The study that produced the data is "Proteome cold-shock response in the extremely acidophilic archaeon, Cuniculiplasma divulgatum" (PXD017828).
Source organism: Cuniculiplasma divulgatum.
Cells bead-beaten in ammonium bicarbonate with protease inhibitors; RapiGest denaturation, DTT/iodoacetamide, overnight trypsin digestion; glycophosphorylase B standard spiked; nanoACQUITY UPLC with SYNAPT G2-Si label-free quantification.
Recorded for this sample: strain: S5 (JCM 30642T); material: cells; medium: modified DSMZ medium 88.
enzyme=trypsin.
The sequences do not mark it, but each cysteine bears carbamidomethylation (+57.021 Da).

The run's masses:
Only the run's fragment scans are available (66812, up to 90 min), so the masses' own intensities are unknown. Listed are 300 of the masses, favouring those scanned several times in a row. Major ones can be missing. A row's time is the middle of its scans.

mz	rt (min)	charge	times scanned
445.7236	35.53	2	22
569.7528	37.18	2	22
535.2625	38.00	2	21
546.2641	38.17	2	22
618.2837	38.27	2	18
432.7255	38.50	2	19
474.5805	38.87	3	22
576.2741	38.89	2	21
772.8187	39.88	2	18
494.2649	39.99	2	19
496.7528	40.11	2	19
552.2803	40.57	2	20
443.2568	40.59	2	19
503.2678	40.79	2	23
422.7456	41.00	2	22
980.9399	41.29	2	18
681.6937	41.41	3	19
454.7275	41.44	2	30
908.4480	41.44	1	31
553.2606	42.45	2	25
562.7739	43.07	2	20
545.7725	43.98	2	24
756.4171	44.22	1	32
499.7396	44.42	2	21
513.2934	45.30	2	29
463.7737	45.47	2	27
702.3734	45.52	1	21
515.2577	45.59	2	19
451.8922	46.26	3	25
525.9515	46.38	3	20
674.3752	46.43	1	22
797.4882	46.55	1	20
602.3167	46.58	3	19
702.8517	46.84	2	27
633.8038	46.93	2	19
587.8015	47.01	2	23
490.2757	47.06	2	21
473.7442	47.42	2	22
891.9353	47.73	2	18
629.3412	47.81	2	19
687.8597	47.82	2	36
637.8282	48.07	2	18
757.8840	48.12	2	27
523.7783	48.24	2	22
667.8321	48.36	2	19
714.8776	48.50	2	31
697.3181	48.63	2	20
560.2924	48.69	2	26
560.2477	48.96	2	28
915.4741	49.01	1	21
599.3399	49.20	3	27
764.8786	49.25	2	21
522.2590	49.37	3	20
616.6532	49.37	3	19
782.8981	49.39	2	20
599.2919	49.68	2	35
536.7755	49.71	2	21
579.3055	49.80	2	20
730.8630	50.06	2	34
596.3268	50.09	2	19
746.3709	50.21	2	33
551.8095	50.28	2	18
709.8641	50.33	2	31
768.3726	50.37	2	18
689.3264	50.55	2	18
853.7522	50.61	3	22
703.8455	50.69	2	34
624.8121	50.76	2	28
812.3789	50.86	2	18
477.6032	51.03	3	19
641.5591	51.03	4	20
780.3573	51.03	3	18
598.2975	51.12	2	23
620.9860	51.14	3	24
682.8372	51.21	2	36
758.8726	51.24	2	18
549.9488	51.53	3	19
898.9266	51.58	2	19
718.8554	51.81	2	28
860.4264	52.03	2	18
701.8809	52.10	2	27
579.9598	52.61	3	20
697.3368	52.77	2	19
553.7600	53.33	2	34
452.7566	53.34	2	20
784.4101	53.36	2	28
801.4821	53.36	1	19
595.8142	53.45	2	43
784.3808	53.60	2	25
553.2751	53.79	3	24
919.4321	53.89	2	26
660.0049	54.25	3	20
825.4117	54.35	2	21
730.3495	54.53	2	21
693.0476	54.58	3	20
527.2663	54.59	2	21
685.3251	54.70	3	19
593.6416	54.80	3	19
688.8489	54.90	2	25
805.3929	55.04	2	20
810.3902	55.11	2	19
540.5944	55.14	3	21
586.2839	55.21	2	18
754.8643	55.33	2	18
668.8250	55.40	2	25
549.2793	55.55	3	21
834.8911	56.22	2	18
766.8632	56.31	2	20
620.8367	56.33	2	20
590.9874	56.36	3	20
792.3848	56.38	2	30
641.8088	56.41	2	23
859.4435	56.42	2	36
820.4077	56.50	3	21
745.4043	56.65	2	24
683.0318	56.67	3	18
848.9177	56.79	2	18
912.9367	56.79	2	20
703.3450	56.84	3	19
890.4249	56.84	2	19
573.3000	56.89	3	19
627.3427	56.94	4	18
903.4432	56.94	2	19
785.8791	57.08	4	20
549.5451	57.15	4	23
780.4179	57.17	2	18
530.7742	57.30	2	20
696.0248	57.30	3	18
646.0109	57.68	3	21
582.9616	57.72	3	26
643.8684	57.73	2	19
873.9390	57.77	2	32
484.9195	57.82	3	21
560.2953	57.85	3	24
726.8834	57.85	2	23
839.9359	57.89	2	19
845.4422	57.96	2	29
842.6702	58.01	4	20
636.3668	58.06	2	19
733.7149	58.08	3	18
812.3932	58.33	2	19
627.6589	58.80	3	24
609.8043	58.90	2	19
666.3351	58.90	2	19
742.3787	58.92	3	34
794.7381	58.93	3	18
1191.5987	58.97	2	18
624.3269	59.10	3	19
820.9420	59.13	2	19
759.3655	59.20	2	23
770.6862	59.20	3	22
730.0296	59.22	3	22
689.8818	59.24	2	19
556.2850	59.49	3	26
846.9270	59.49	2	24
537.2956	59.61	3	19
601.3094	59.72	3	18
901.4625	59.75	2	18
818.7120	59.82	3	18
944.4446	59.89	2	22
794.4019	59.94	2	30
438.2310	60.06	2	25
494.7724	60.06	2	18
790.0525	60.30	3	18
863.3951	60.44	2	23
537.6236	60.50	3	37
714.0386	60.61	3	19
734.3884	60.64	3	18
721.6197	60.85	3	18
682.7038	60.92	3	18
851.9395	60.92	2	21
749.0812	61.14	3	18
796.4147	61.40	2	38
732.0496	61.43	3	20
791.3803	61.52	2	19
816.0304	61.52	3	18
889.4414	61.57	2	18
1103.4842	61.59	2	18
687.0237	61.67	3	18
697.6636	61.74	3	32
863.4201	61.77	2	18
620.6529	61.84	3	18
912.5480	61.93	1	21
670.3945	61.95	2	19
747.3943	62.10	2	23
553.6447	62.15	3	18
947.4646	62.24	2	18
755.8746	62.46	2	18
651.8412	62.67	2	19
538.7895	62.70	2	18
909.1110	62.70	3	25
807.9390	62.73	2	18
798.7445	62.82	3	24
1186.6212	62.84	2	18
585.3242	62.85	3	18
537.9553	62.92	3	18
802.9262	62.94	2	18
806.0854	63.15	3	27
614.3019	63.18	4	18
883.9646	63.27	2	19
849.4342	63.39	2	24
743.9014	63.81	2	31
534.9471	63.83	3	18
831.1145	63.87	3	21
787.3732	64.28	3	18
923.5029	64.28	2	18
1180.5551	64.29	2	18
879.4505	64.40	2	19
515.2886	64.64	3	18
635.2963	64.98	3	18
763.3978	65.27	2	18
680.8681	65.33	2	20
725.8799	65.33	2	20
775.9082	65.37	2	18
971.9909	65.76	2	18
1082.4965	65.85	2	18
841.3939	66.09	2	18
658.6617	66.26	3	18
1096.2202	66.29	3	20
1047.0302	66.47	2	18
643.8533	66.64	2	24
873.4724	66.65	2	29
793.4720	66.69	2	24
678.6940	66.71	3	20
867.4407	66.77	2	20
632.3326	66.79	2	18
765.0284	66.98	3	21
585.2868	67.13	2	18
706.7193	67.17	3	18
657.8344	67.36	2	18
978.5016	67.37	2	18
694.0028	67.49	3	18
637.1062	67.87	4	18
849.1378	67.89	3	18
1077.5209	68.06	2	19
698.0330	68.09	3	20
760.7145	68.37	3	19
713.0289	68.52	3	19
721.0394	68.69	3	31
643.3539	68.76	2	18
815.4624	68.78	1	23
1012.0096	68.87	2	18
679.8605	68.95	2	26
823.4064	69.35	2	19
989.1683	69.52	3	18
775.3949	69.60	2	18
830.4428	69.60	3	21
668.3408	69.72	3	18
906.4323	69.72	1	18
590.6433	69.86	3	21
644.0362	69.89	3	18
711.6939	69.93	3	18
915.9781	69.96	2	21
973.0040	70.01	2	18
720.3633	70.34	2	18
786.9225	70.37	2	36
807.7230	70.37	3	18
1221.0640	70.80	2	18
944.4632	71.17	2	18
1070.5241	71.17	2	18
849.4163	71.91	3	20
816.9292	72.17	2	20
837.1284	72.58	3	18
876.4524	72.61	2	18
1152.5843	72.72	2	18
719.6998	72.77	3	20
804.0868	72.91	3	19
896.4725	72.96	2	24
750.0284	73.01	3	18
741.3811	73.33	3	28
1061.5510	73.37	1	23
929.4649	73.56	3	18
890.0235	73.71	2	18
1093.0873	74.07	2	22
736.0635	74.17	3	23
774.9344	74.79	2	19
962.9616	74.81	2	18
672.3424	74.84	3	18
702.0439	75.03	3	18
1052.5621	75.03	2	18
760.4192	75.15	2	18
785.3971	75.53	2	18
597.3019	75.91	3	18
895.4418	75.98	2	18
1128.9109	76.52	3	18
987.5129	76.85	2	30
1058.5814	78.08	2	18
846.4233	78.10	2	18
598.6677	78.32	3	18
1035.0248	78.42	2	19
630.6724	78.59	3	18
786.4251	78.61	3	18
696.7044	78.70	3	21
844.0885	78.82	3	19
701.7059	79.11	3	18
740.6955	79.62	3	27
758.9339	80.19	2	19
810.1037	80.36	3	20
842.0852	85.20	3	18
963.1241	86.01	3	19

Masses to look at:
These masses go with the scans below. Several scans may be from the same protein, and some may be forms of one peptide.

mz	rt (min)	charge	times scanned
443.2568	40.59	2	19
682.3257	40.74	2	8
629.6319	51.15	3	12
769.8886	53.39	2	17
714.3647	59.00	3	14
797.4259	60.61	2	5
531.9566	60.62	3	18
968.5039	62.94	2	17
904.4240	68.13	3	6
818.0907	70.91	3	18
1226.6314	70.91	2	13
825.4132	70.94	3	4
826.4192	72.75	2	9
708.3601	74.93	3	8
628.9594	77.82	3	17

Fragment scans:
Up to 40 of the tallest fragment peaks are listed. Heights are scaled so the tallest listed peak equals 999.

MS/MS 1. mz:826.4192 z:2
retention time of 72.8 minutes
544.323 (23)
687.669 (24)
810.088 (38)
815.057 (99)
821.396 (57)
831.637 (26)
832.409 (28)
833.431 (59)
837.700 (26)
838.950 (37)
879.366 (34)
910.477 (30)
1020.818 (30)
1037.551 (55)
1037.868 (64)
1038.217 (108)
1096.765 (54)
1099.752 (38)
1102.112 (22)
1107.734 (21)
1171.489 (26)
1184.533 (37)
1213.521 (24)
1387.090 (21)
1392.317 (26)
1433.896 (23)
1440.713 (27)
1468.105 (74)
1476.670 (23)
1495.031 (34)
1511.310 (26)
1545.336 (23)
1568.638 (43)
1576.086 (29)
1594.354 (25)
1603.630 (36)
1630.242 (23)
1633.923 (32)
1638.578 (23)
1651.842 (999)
Assignment: GIGYTVNDVLQMVDK
Conf.: weak
Other contenders: none
Explained peaks:
  1651.842 p

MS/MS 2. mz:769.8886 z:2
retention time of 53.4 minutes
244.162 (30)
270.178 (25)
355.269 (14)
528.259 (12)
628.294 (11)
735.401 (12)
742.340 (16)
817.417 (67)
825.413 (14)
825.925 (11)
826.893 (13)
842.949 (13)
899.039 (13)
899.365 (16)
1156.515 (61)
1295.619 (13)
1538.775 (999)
Assignment: VGLIDADINGPDDPK
Conf.: strong
Other contenders: none
Explained peaks:
  244.162 y2
  270.178 b3
  628.294 y6
  742.340 y7
  1156.515 y11
  1295.619 b13
  1538.775 p

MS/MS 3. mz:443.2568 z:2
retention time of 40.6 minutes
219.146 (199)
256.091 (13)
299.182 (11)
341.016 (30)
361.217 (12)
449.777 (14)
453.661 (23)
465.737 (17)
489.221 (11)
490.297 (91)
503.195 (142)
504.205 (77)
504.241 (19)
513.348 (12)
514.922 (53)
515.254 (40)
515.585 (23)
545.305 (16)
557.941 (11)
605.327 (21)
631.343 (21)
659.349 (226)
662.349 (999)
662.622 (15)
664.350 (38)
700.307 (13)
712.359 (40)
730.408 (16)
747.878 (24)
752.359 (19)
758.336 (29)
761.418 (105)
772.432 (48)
Assignment: LLNQIER
Conf.: moderate
Other contenders: none
Explained peaks:
  545.305 y4
  659.349 y5
  772.432 y6

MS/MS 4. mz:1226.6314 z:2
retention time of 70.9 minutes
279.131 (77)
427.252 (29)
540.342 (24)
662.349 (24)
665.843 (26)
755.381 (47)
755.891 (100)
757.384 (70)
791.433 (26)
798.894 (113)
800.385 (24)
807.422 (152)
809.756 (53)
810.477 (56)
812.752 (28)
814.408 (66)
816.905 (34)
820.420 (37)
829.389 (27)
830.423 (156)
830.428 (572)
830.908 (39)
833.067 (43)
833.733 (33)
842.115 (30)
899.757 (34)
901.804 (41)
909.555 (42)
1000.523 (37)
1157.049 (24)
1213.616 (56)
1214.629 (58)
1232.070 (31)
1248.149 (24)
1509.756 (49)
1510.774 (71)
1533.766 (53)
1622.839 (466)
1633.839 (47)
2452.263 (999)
Assignment: IPIFPEIVQNGDEGIPAVEASEK
Conf.: strong
Other contenders: none
Explained peaks:
  662.349 y6
  810.477 b7
  830.428 y8
  909.555 b8
  1000.523 y10
  1509.756 b14
  1622.839 b15
  2452.263 p

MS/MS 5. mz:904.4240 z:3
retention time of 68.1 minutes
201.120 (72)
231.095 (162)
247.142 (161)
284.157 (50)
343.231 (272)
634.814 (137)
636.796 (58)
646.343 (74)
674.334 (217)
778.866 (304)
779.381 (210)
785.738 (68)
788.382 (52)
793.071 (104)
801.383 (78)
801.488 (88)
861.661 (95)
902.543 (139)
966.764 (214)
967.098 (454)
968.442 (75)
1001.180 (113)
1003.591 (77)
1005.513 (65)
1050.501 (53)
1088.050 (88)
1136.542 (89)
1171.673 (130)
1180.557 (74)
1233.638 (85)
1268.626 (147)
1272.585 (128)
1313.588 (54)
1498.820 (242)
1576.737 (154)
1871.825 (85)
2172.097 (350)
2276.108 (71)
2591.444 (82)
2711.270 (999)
Assignment: YYISSILPETSDSDFSLEEMKEK
Conf.: weak
Other contenders: none
Explained peaks:
  1136.542 y20²⁺
  1871.825 y16
  2711.270 p

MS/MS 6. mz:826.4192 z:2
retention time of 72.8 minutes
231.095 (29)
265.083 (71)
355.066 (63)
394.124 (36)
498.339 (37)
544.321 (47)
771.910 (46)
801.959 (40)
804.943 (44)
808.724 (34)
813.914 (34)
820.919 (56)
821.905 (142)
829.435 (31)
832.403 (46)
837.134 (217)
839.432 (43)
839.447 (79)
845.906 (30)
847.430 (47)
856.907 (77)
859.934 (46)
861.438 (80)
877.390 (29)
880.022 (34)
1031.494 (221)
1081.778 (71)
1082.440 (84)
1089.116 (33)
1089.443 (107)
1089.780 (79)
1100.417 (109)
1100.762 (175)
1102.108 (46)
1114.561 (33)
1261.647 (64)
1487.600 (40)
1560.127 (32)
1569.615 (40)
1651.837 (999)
Assignment: GIGYTVNDVLQMVDK
Conf.: weak
Other contenders: none
Explained peaks:
  1261.647 y11
  1651.837 p

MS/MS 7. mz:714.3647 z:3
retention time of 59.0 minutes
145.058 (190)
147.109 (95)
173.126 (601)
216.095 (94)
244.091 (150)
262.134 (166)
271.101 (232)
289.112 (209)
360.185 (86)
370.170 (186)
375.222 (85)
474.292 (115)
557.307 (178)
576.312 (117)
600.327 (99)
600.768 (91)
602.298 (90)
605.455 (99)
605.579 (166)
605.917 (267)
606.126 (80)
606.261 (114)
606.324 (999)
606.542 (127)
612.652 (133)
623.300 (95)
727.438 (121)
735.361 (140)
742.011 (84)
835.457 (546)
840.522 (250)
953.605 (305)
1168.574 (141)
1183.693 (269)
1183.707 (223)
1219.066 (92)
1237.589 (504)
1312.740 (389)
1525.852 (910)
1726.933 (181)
Assignment: KLEIEEEPENQMNLIVGR
Conf.: weak
Other contenders: ATKEQLKAVMDDFAAFVEK (very weak)
Different peptides fit this precursor.
Explained peaks for the leading candidate: -

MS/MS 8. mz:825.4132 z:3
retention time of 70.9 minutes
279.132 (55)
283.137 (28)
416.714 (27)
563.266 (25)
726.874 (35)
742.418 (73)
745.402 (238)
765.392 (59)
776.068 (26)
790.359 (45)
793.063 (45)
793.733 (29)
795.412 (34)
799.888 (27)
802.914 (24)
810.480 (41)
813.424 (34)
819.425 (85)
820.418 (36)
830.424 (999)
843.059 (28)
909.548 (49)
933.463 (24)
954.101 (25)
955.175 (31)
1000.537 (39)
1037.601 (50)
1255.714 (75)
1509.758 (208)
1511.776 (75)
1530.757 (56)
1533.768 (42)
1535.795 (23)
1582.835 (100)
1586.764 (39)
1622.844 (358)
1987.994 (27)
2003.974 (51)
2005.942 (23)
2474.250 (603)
Assignment: IPIFPEIVQNGDEGIPAVEASEK, carrying a sodium ion in place of a proton (+21.982 Da) at an undetermined site
Conf.: weak
Other contenders: none
Explained peaks:
  810.480 b7
  819.425 p-H2O³⁺
  909.548 b8
  1037.601 b9
  1509.758 b14
  1622.844 b15
  2003.974 y19
  2474.250 p

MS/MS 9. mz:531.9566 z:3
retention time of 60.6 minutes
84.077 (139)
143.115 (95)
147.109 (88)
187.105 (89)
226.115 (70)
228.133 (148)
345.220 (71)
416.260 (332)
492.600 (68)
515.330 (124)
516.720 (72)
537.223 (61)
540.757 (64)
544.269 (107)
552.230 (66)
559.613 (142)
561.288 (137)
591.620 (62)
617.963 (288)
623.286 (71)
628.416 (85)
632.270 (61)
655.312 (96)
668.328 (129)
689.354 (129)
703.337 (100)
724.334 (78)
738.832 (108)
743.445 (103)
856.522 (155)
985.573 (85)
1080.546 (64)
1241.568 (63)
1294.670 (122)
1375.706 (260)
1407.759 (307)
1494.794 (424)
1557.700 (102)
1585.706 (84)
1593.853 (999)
Assignment: VSLGDHEIDLVAGIR
Conf.: very strong
Other contenders: none
Explained peaks:
  187.105 b2
  228.133 int. VAG
  345.220 y3
  416.260 y4
  515.330 y5
  628.416 y6
  743.445 y7
  856.522 y8
  985.573 y9
  1294.670 y12
  1407.759 y13
  1494.794 y14
  1593.853 p

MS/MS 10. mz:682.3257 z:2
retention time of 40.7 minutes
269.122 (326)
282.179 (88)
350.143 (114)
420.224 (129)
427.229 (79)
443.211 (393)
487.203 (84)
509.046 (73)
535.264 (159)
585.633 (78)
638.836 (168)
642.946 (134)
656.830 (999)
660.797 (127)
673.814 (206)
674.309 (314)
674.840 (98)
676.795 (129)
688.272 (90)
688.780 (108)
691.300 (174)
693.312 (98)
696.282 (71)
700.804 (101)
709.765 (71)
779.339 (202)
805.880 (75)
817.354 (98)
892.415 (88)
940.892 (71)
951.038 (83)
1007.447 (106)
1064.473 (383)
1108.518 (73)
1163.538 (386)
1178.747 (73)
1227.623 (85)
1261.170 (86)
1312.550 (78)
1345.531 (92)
Assignment: VTVGDIQCNTEK
Conf.: strong
Other contenders: none
Explained peaks:
  282.179 b3-H2O
  673.814 p-NH3²⁺
  674.309 p-NH3²⁺+i
  779.339 y6
  892.415 y7
  1007.447 y8
  1064.473 y9
  1163.538 y10

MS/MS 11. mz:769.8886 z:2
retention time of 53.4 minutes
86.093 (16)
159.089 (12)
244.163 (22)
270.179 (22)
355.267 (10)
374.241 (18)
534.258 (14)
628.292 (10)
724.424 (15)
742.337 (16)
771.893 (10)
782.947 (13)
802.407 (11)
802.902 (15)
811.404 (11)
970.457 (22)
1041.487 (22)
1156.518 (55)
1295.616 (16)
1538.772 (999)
The same precursor as scan 2 and at about the same time. Shared peaks include that scan's b3, b13, y2, y6, y7 and y11.
Assignment: VGLIDADINGPDDPK
Conf.: strong
Other contenders: none
Explained peaks:
  244.163 y2
  270.179 b3
  628.292 y6
  742.337 y7
  970.457 y9
  1041.487 y10
  1156.518 y11
  1295.616 b13
  1538.772 p

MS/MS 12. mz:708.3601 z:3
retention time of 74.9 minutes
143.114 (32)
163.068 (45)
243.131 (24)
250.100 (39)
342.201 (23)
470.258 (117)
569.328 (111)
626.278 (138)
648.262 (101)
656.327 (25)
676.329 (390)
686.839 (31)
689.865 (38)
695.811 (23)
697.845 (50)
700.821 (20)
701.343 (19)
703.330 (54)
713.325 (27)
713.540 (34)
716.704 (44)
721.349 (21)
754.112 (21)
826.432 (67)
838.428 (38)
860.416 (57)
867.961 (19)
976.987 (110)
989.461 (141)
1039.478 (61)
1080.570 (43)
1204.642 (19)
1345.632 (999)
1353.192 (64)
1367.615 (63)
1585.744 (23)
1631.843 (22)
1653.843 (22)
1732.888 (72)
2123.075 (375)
Assignment: GIGYTVNDVLQMVDKDSLR
Conf.: weak
Other contenders: none
Explained peaks:
  701.343 y12-NH3²⁺
  976.987 y17²⁺
  1204.642 y10
  1631.843 y14
  1732.888 y15
  2123.075 p

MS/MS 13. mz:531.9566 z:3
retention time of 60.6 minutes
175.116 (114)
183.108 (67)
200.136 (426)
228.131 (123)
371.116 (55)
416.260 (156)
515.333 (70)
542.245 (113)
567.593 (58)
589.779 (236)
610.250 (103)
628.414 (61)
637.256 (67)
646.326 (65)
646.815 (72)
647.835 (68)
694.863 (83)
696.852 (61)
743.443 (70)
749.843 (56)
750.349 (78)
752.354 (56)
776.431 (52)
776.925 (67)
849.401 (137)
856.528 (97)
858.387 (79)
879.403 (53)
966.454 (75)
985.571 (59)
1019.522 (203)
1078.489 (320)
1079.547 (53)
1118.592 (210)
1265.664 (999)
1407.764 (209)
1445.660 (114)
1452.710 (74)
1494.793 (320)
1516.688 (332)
Same precursor as scan 9 and at about the same time. Recurring here: that scan's y4, y5, y6, y7, y8, y9, y13 and y14.
Assignment: VSLGDHEIDLVAGIR
Conf.: very strong
Other contenders: none
Explained peaks:
  416.260 y4
  515.333 y5
  628.414 y6
  647.835 y12²⁺
  743.443 y7
  856.528 y8
  966.454 b9
  985.571 y9
  1079.547 b10
  1407.764 y13
  1494.793 y14

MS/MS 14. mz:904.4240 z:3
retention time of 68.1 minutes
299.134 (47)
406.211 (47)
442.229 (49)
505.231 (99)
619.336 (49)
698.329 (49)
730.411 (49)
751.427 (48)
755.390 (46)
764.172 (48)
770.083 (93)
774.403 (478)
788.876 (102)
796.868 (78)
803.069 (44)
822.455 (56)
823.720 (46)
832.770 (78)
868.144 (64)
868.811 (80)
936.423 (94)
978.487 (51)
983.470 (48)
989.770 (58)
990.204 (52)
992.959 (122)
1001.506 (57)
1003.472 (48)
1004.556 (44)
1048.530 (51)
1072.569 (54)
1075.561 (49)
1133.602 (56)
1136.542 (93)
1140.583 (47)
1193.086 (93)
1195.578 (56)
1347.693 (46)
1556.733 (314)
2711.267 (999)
Assignment: YYISSILPETSDSDFSLEEMKEK
Conf.: weak
Other contenders: none
Explained peaks:
  822.455 b7-H2O
  936.423 y16²⁺
  992.959 y17²⁺
  1136.542 y20²⁺
  1140.583 y9
  1193.086 y21²⁺

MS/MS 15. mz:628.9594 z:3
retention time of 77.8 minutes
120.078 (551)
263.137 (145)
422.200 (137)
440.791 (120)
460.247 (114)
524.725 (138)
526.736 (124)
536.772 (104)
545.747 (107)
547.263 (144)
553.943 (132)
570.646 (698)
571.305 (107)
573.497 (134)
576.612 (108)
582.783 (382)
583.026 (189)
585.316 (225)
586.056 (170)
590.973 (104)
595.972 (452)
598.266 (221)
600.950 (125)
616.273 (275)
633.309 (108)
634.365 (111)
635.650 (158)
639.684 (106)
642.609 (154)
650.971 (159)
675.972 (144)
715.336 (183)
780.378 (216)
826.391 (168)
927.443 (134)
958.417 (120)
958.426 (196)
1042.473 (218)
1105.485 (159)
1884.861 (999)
Assignment: THETFVQDFFEDLEK
Conf.: strong
Other contenders: none
Explained peaks:
  120.078 immonium F
  422.200 b7²⁺
  598.266 b5-H2O
  616.273 b5
  633.309 y5
  715.336 b6
  780.378 y6
  927.443 y7
  958.426 b8
  1042.473 y8
  1105.485 b9
  1884.861 p

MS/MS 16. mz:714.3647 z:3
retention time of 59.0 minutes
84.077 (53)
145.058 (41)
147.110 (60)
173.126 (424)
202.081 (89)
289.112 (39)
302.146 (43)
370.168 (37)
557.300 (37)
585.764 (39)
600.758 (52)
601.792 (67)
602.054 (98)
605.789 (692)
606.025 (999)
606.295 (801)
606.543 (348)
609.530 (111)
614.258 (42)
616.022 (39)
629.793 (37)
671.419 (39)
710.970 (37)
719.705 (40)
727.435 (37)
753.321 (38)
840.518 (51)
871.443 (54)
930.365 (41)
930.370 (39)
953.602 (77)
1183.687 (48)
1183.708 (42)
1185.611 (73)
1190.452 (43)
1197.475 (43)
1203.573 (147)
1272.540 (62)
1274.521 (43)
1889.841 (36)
Assignment: KLEIEEEPENQMNLIVGR
Conf.: weak
Other contenders: none
Explained peaks:
  606.295 b10²⁺
  671.419 y6
  871.443 b7

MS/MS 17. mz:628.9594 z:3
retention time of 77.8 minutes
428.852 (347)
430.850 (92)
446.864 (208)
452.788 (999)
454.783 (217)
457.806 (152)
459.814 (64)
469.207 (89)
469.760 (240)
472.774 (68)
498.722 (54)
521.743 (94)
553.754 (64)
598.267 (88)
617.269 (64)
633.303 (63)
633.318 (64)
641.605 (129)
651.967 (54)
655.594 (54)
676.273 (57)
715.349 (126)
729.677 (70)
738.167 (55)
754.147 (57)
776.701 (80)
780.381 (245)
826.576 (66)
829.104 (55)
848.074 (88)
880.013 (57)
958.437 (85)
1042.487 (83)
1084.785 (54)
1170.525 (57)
Same precursor as scan 15 and at about the same time. Shared peaks include that scan's b6, b8, y5, y6 and y8.
Assignment: THETFVQDFFEDLEK
Conf.: strong
Other contenders: none
Explained peaks:
  469.207 b4
  521.743 y8²⁺
  598.267 b5-H2O
  633.303 y5
  715.349 b6
  780.381 y6
  958.437 b8
  1042.487 y8
  1170.525 y9

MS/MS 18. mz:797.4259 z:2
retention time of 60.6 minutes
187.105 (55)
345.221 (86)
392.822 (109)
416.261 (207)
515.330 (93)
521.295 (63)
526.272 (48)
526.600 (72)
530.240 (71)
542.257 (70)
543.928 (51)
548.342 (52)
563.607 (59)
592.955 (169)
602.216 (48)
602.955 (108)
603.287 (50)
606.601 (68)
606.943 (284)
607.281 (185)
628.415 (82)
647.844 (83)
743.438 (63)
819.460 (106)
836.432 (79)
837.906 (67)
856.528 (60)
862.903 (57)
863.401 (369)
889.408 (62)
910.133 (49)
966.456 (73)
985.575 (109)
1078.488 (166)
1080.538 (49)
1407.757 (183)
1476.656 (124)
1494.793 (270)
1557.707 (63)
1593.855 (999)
The same neutral mass as scan 9, at another charge and at about the same time. Recurring here: scan 9's y4, y5, y6, y7, y8, y9, y13 and y14.
Assignment: VSLGDHEIDLVAGIR
Conf.: strong
Other contenders: none
Explained peaks:
  187.105 b2
  345.221 y3
  416.261 y4
  515.330 y5
  628.415 y6
  647.844 y12²⁺
  743.438 y7
  856.528 y8
  966.456 b9
  985.575 y9
  1407.757 y13
  1494.793 y14
  1593.855 p

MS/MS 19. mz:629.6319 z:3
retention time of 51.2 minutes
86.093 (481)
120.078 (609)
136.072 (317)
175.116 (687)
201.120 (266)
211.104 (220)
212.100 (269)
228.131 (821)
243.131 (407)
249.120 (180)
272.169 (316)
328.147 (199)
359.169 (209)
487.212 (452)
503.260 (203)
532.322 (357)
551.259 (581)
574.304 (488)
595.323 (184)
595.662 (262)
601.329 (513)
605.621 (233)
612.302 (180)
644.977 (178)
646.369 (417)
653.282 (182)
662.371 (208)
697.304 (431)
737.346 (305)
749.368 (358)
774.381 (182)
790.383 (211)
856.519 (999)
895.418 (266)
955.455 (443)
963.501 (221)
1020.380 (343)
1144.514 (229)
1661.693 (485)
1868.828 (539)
Assignment: no confident match

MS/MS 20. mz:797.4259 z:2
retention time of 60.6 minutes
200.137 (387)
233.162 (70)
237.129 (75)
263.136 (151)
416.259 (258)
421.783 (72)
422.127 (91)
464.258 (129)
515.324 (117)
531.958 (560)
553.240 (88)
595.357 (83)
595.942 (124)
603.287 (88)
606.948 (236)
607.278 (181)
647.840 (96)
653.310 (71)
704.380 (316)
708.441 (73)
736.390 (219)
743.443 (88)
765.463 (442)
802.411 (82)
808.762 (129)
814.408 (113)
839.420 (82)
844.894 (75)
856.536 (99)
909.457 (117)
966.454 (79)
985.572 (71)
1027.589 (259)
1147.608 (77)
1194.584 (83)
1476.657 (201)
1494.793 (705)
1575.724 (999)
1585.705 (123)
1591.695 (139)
Same precursor as scan 18 and at about the same time. Recurring here: scan 18's b9, y4, y5, y7, y8, y9, y12²⁺ and y14.
Assignment: VSLGDHEIDLVAGIR
Conf.: strong
Other contenders: none
Explained peaks:
  416.259 y4
  515.324 y5
  647.840 y12²⁺
  704.380 y13²⁺
  743.443 y7
  856.536 y8
  966.454 b9
  985.572 y9
  1494.793 y14

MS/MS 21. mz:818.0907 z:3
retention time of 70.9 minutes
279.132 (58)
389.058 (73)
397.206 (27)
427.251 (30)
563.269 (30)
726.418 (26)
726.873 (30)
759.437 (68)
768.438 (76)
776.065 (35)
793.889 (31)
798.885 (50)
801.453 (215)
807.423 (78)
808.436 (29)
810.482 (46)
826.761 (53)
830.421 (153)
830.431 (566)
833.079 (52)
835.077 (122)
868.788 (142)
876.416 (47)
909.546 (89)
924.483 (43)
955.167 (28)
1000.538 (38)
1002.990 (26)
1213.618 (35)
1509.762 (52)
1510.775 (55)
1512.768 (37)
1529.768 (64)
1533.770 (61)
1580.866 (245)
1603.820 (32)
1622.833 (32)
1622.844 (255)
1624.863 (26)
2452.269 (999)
Same neutral mass as scan 4, at another charge and at about the same time. Shared peaks include that scan's b7, b8, b14, b15, y8 and y10.
Assignment: IPIFPEIVQNGDEGIPAVEASEK
Conf.: strong
Other contenders: none
Explained peaks:
  563.269 y5
  810.482 b7
  830.421 y8
  909.546 b8
  1000.538 y10
  1509.762 b14
  1510.775 b14+i
  1622.844 b15
  2452.269 p

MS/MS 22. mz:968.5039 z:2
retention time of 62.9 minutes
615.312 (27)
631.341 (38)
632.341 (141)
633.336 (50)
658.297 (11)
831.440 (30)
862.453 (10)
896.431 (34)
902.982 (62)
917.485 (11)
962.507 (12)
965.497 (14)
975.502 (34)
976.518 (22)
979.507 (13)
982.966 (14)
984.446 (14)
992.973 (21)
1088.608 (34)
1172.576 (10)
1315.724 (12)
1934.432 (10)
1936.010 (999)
Assignment: LYTQDGGILPIDSPYGVK
Conf.: weak
Other contenders: none
Explained peaks:
  632.341 y6-H2O
  633.336 y6-NH3
  975.502 y9
  1088.608 y10
  1315.724 y13
  1936.010 p

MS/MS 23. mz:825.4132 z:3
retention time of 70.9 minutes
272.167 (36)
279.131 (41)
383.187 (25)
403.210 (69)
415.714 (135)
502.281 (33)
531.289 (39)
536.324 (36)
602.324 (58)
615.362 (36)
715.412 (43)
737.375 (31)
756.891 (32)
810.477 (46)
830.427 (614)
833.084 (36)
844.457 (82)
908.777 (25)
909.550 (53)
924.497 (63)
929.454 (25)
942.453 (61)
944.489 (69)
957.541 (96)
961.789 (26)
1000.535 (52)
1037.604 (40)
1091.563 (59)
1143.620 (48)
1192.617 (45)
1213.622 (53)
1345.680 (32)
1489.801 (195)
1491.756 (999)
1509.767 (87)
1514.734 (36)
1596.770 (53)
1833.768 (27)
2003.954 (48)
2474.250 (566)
Assignment: IPIFPEIVQNGDEGIPAVEASEK with a sodium ion in place of a proton (+21.982 Da) (unlocalised)
Conf.: weak
Other contenders: none
Explained peaks:
  415.714 y8²⁺
  810.477 b7
  830.427 y8
  909.550 b8
  1000.535 y10
  1037.604 b9
  1345.680 b12
  2003.954 y19
  2474.250 p

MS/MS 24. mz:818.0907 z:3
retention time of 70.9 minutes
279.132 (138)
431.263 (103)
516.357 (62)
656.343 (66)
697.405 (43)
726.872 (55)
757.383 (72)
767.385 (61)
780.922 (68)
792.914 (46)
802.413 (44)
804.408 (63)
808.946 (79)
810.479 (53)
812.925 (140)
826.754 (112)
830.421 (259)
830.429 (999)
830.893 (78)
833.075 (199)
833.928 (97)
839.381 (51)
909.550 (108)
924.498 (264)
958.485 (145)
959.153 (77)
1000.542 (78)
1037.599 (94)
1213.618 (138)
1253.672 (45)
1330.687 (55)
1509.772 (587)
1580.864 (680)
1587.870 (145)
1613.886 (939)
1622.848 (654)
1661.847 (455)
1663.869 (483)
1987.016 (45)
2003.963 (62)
The same precursor as scan 21 and at about the same time. Recurring here: scan 21's b7, b8, b14, b15, y8 and y10.
Assignment: IPIFPEIVQNGDEGIPAVEASEK
Conf.: strong
Other contenders: none
Explained peaks:
  697.405 b6
  810.479 b7
  830.429 y8
  909.550 b8
  1000.542 y10
  1037.599 b9
  1509.772 b14
  1622.848 b15

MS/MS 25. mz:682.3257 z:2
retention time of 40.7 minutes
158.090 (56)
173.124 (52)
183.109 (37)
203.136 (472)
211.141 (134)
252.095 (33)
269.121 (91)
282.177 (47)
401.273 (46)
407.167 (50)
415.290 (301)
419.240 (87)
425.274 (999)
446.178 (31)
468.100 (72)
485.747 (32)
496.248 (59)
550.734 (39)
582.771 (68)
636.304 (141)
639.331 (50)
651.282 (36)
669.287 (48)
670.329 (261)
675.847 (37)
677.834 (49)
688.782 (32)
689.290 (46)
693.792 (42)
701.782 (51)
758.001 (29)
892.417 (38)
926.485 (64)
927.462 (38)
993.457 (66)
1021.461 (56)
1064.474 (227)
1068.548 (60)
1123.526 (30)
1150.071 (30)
Assignment: VTVGDIQCNTEK
Conf.: strong
Other contenders: none
Explained peaks:
  282.177 b3-H2O
  651.282 y5
  892.417 y7
  1064.474 y9

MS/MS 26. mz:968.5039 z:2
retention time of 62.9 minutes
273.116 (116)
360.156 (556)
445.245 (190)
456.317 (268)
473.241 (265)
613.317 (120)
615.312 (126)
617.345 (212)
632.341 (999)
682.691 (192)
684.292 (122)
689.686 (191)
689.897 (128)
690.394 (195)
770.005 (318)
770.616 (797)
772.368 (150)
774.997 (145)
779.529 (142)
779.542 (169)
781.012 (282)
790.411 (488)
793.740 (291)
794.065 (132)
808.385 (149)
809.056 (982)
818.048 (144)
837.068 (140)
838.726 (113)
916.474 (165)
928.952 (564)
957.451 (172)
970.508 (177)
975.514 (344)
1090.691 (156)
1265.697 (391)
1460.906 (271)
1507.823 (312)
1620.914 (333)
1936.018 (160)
Assignment: LYTQDGGILPIDSPYGVK
Conf.: weak
Other contenders: none
Explained peaks:
  632.341 y6-H2O
  975.514 y9
  1936.018 p

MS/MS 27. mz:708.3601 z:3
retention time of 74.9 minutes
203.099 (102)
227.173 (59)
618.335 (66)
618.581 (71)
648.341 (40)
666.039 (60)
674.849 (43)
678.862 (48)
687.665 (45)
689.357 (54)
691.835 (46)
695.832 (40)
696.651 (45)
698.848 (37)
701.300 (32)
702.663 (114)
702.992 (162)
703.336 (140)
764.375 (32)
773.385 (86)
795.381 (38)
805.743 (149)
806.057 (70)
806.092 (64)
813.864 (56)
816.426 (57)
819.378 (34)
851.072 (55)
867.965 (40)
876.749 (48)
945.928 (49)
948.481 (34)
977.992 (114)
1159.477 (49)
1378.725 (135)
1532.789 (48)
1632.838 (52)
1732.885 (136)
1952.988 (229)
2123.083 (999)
Assignment: GIGYTVNDVLQMVDKDSLR
Conf.: strong
Other contenders: none
Explained peaks:
  689.357 y18³⁺
  816.426 y14²⁺
  948.481 y16²⁺
  1532.789 y13
  1732.885 y15
  1952.988 y17
  2123.083 p

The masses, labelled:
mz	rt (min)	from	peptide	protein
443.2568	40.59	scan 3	LLNQIER (uncertain)	Iron-sulfur cluster carrier protein (A0A1N5WQI8), if the peptide is right
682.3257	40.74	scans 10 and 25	VTVGDIQCNTEK	metG
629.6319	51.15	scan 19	not assigned	-
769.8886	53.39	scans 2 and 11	VGLIDADINGPDDPK	Iron-sulfur cluster carrier protein (A0A1N5WQI8)
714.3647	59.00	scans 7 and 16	KLEIEEEPENQMNLIVGR (uncertain)	metG, if the peptide is right
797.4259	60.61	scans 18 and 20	VSLGDHEIDLVAGIR	metG
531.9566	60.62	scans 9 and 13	VSLGDHEIDLVAGIR	metG
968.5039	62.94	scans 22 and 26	LYTQDGGILPIDSPYGVK (uncertain)	Iron-sulfur cluster carrier protein (A0A1N5WQI8), if the peptide is right
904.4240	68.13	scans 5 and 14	YYISSILPETSDSDFSLEEMKEK (uncertain)	metG, if the peptide is right
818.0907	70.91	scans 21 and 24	IPIFPEIVQNGDEGIPAVEASEK	Iron-sulfur cluster carrier protein (A0A1N5WQI8)
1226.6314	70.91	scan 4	IPIFPEIVQNGDEGIPAVEASEK	Iron-sulfur cluster carrier protein (A0A1N5WQI8)
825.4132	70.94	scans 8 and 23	IPIFPEIVQNGDEGIPAVEASEK and a sodium ion in place of a proton (+21.982 Da), position not fixed by the fragments (only a guess)	Iron-sulfur cluster carrier protein (A0A1N5WQI8), if the peptide is right
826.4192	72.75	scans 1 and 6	GIGYTVNDVLQMVDK (uncertain)	metG, if the peptide is right
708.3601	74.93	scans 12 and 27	GIGYTVNDVLQMVDKDSLR	metG
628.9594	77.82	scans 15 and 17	THETFVQDFFEDLEK	metG

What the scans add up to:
- Scans 2, 4, 11, 21 and 24: 2 peptides of Iron-sulfur cluster carrier protein (CPM_1883, A0A1N5WQI8). These scans cover residues 71-85 and 247-269 of its 289 residues. Scans 3, 8, 22, 23 and 26 may belong here too.
- Scans 9, 10, 13, 15, 17, 18, 20, 25 and 27: 4 peptides of Methionine--tRNA ligase (metG, A0A1N5SGL3). These scans cover residues 100-114, 337-355, 569-583 and 638-649 of its 703 residues. Scans 1, 5, 6, 7, 12, 14 and 16 may belong here too.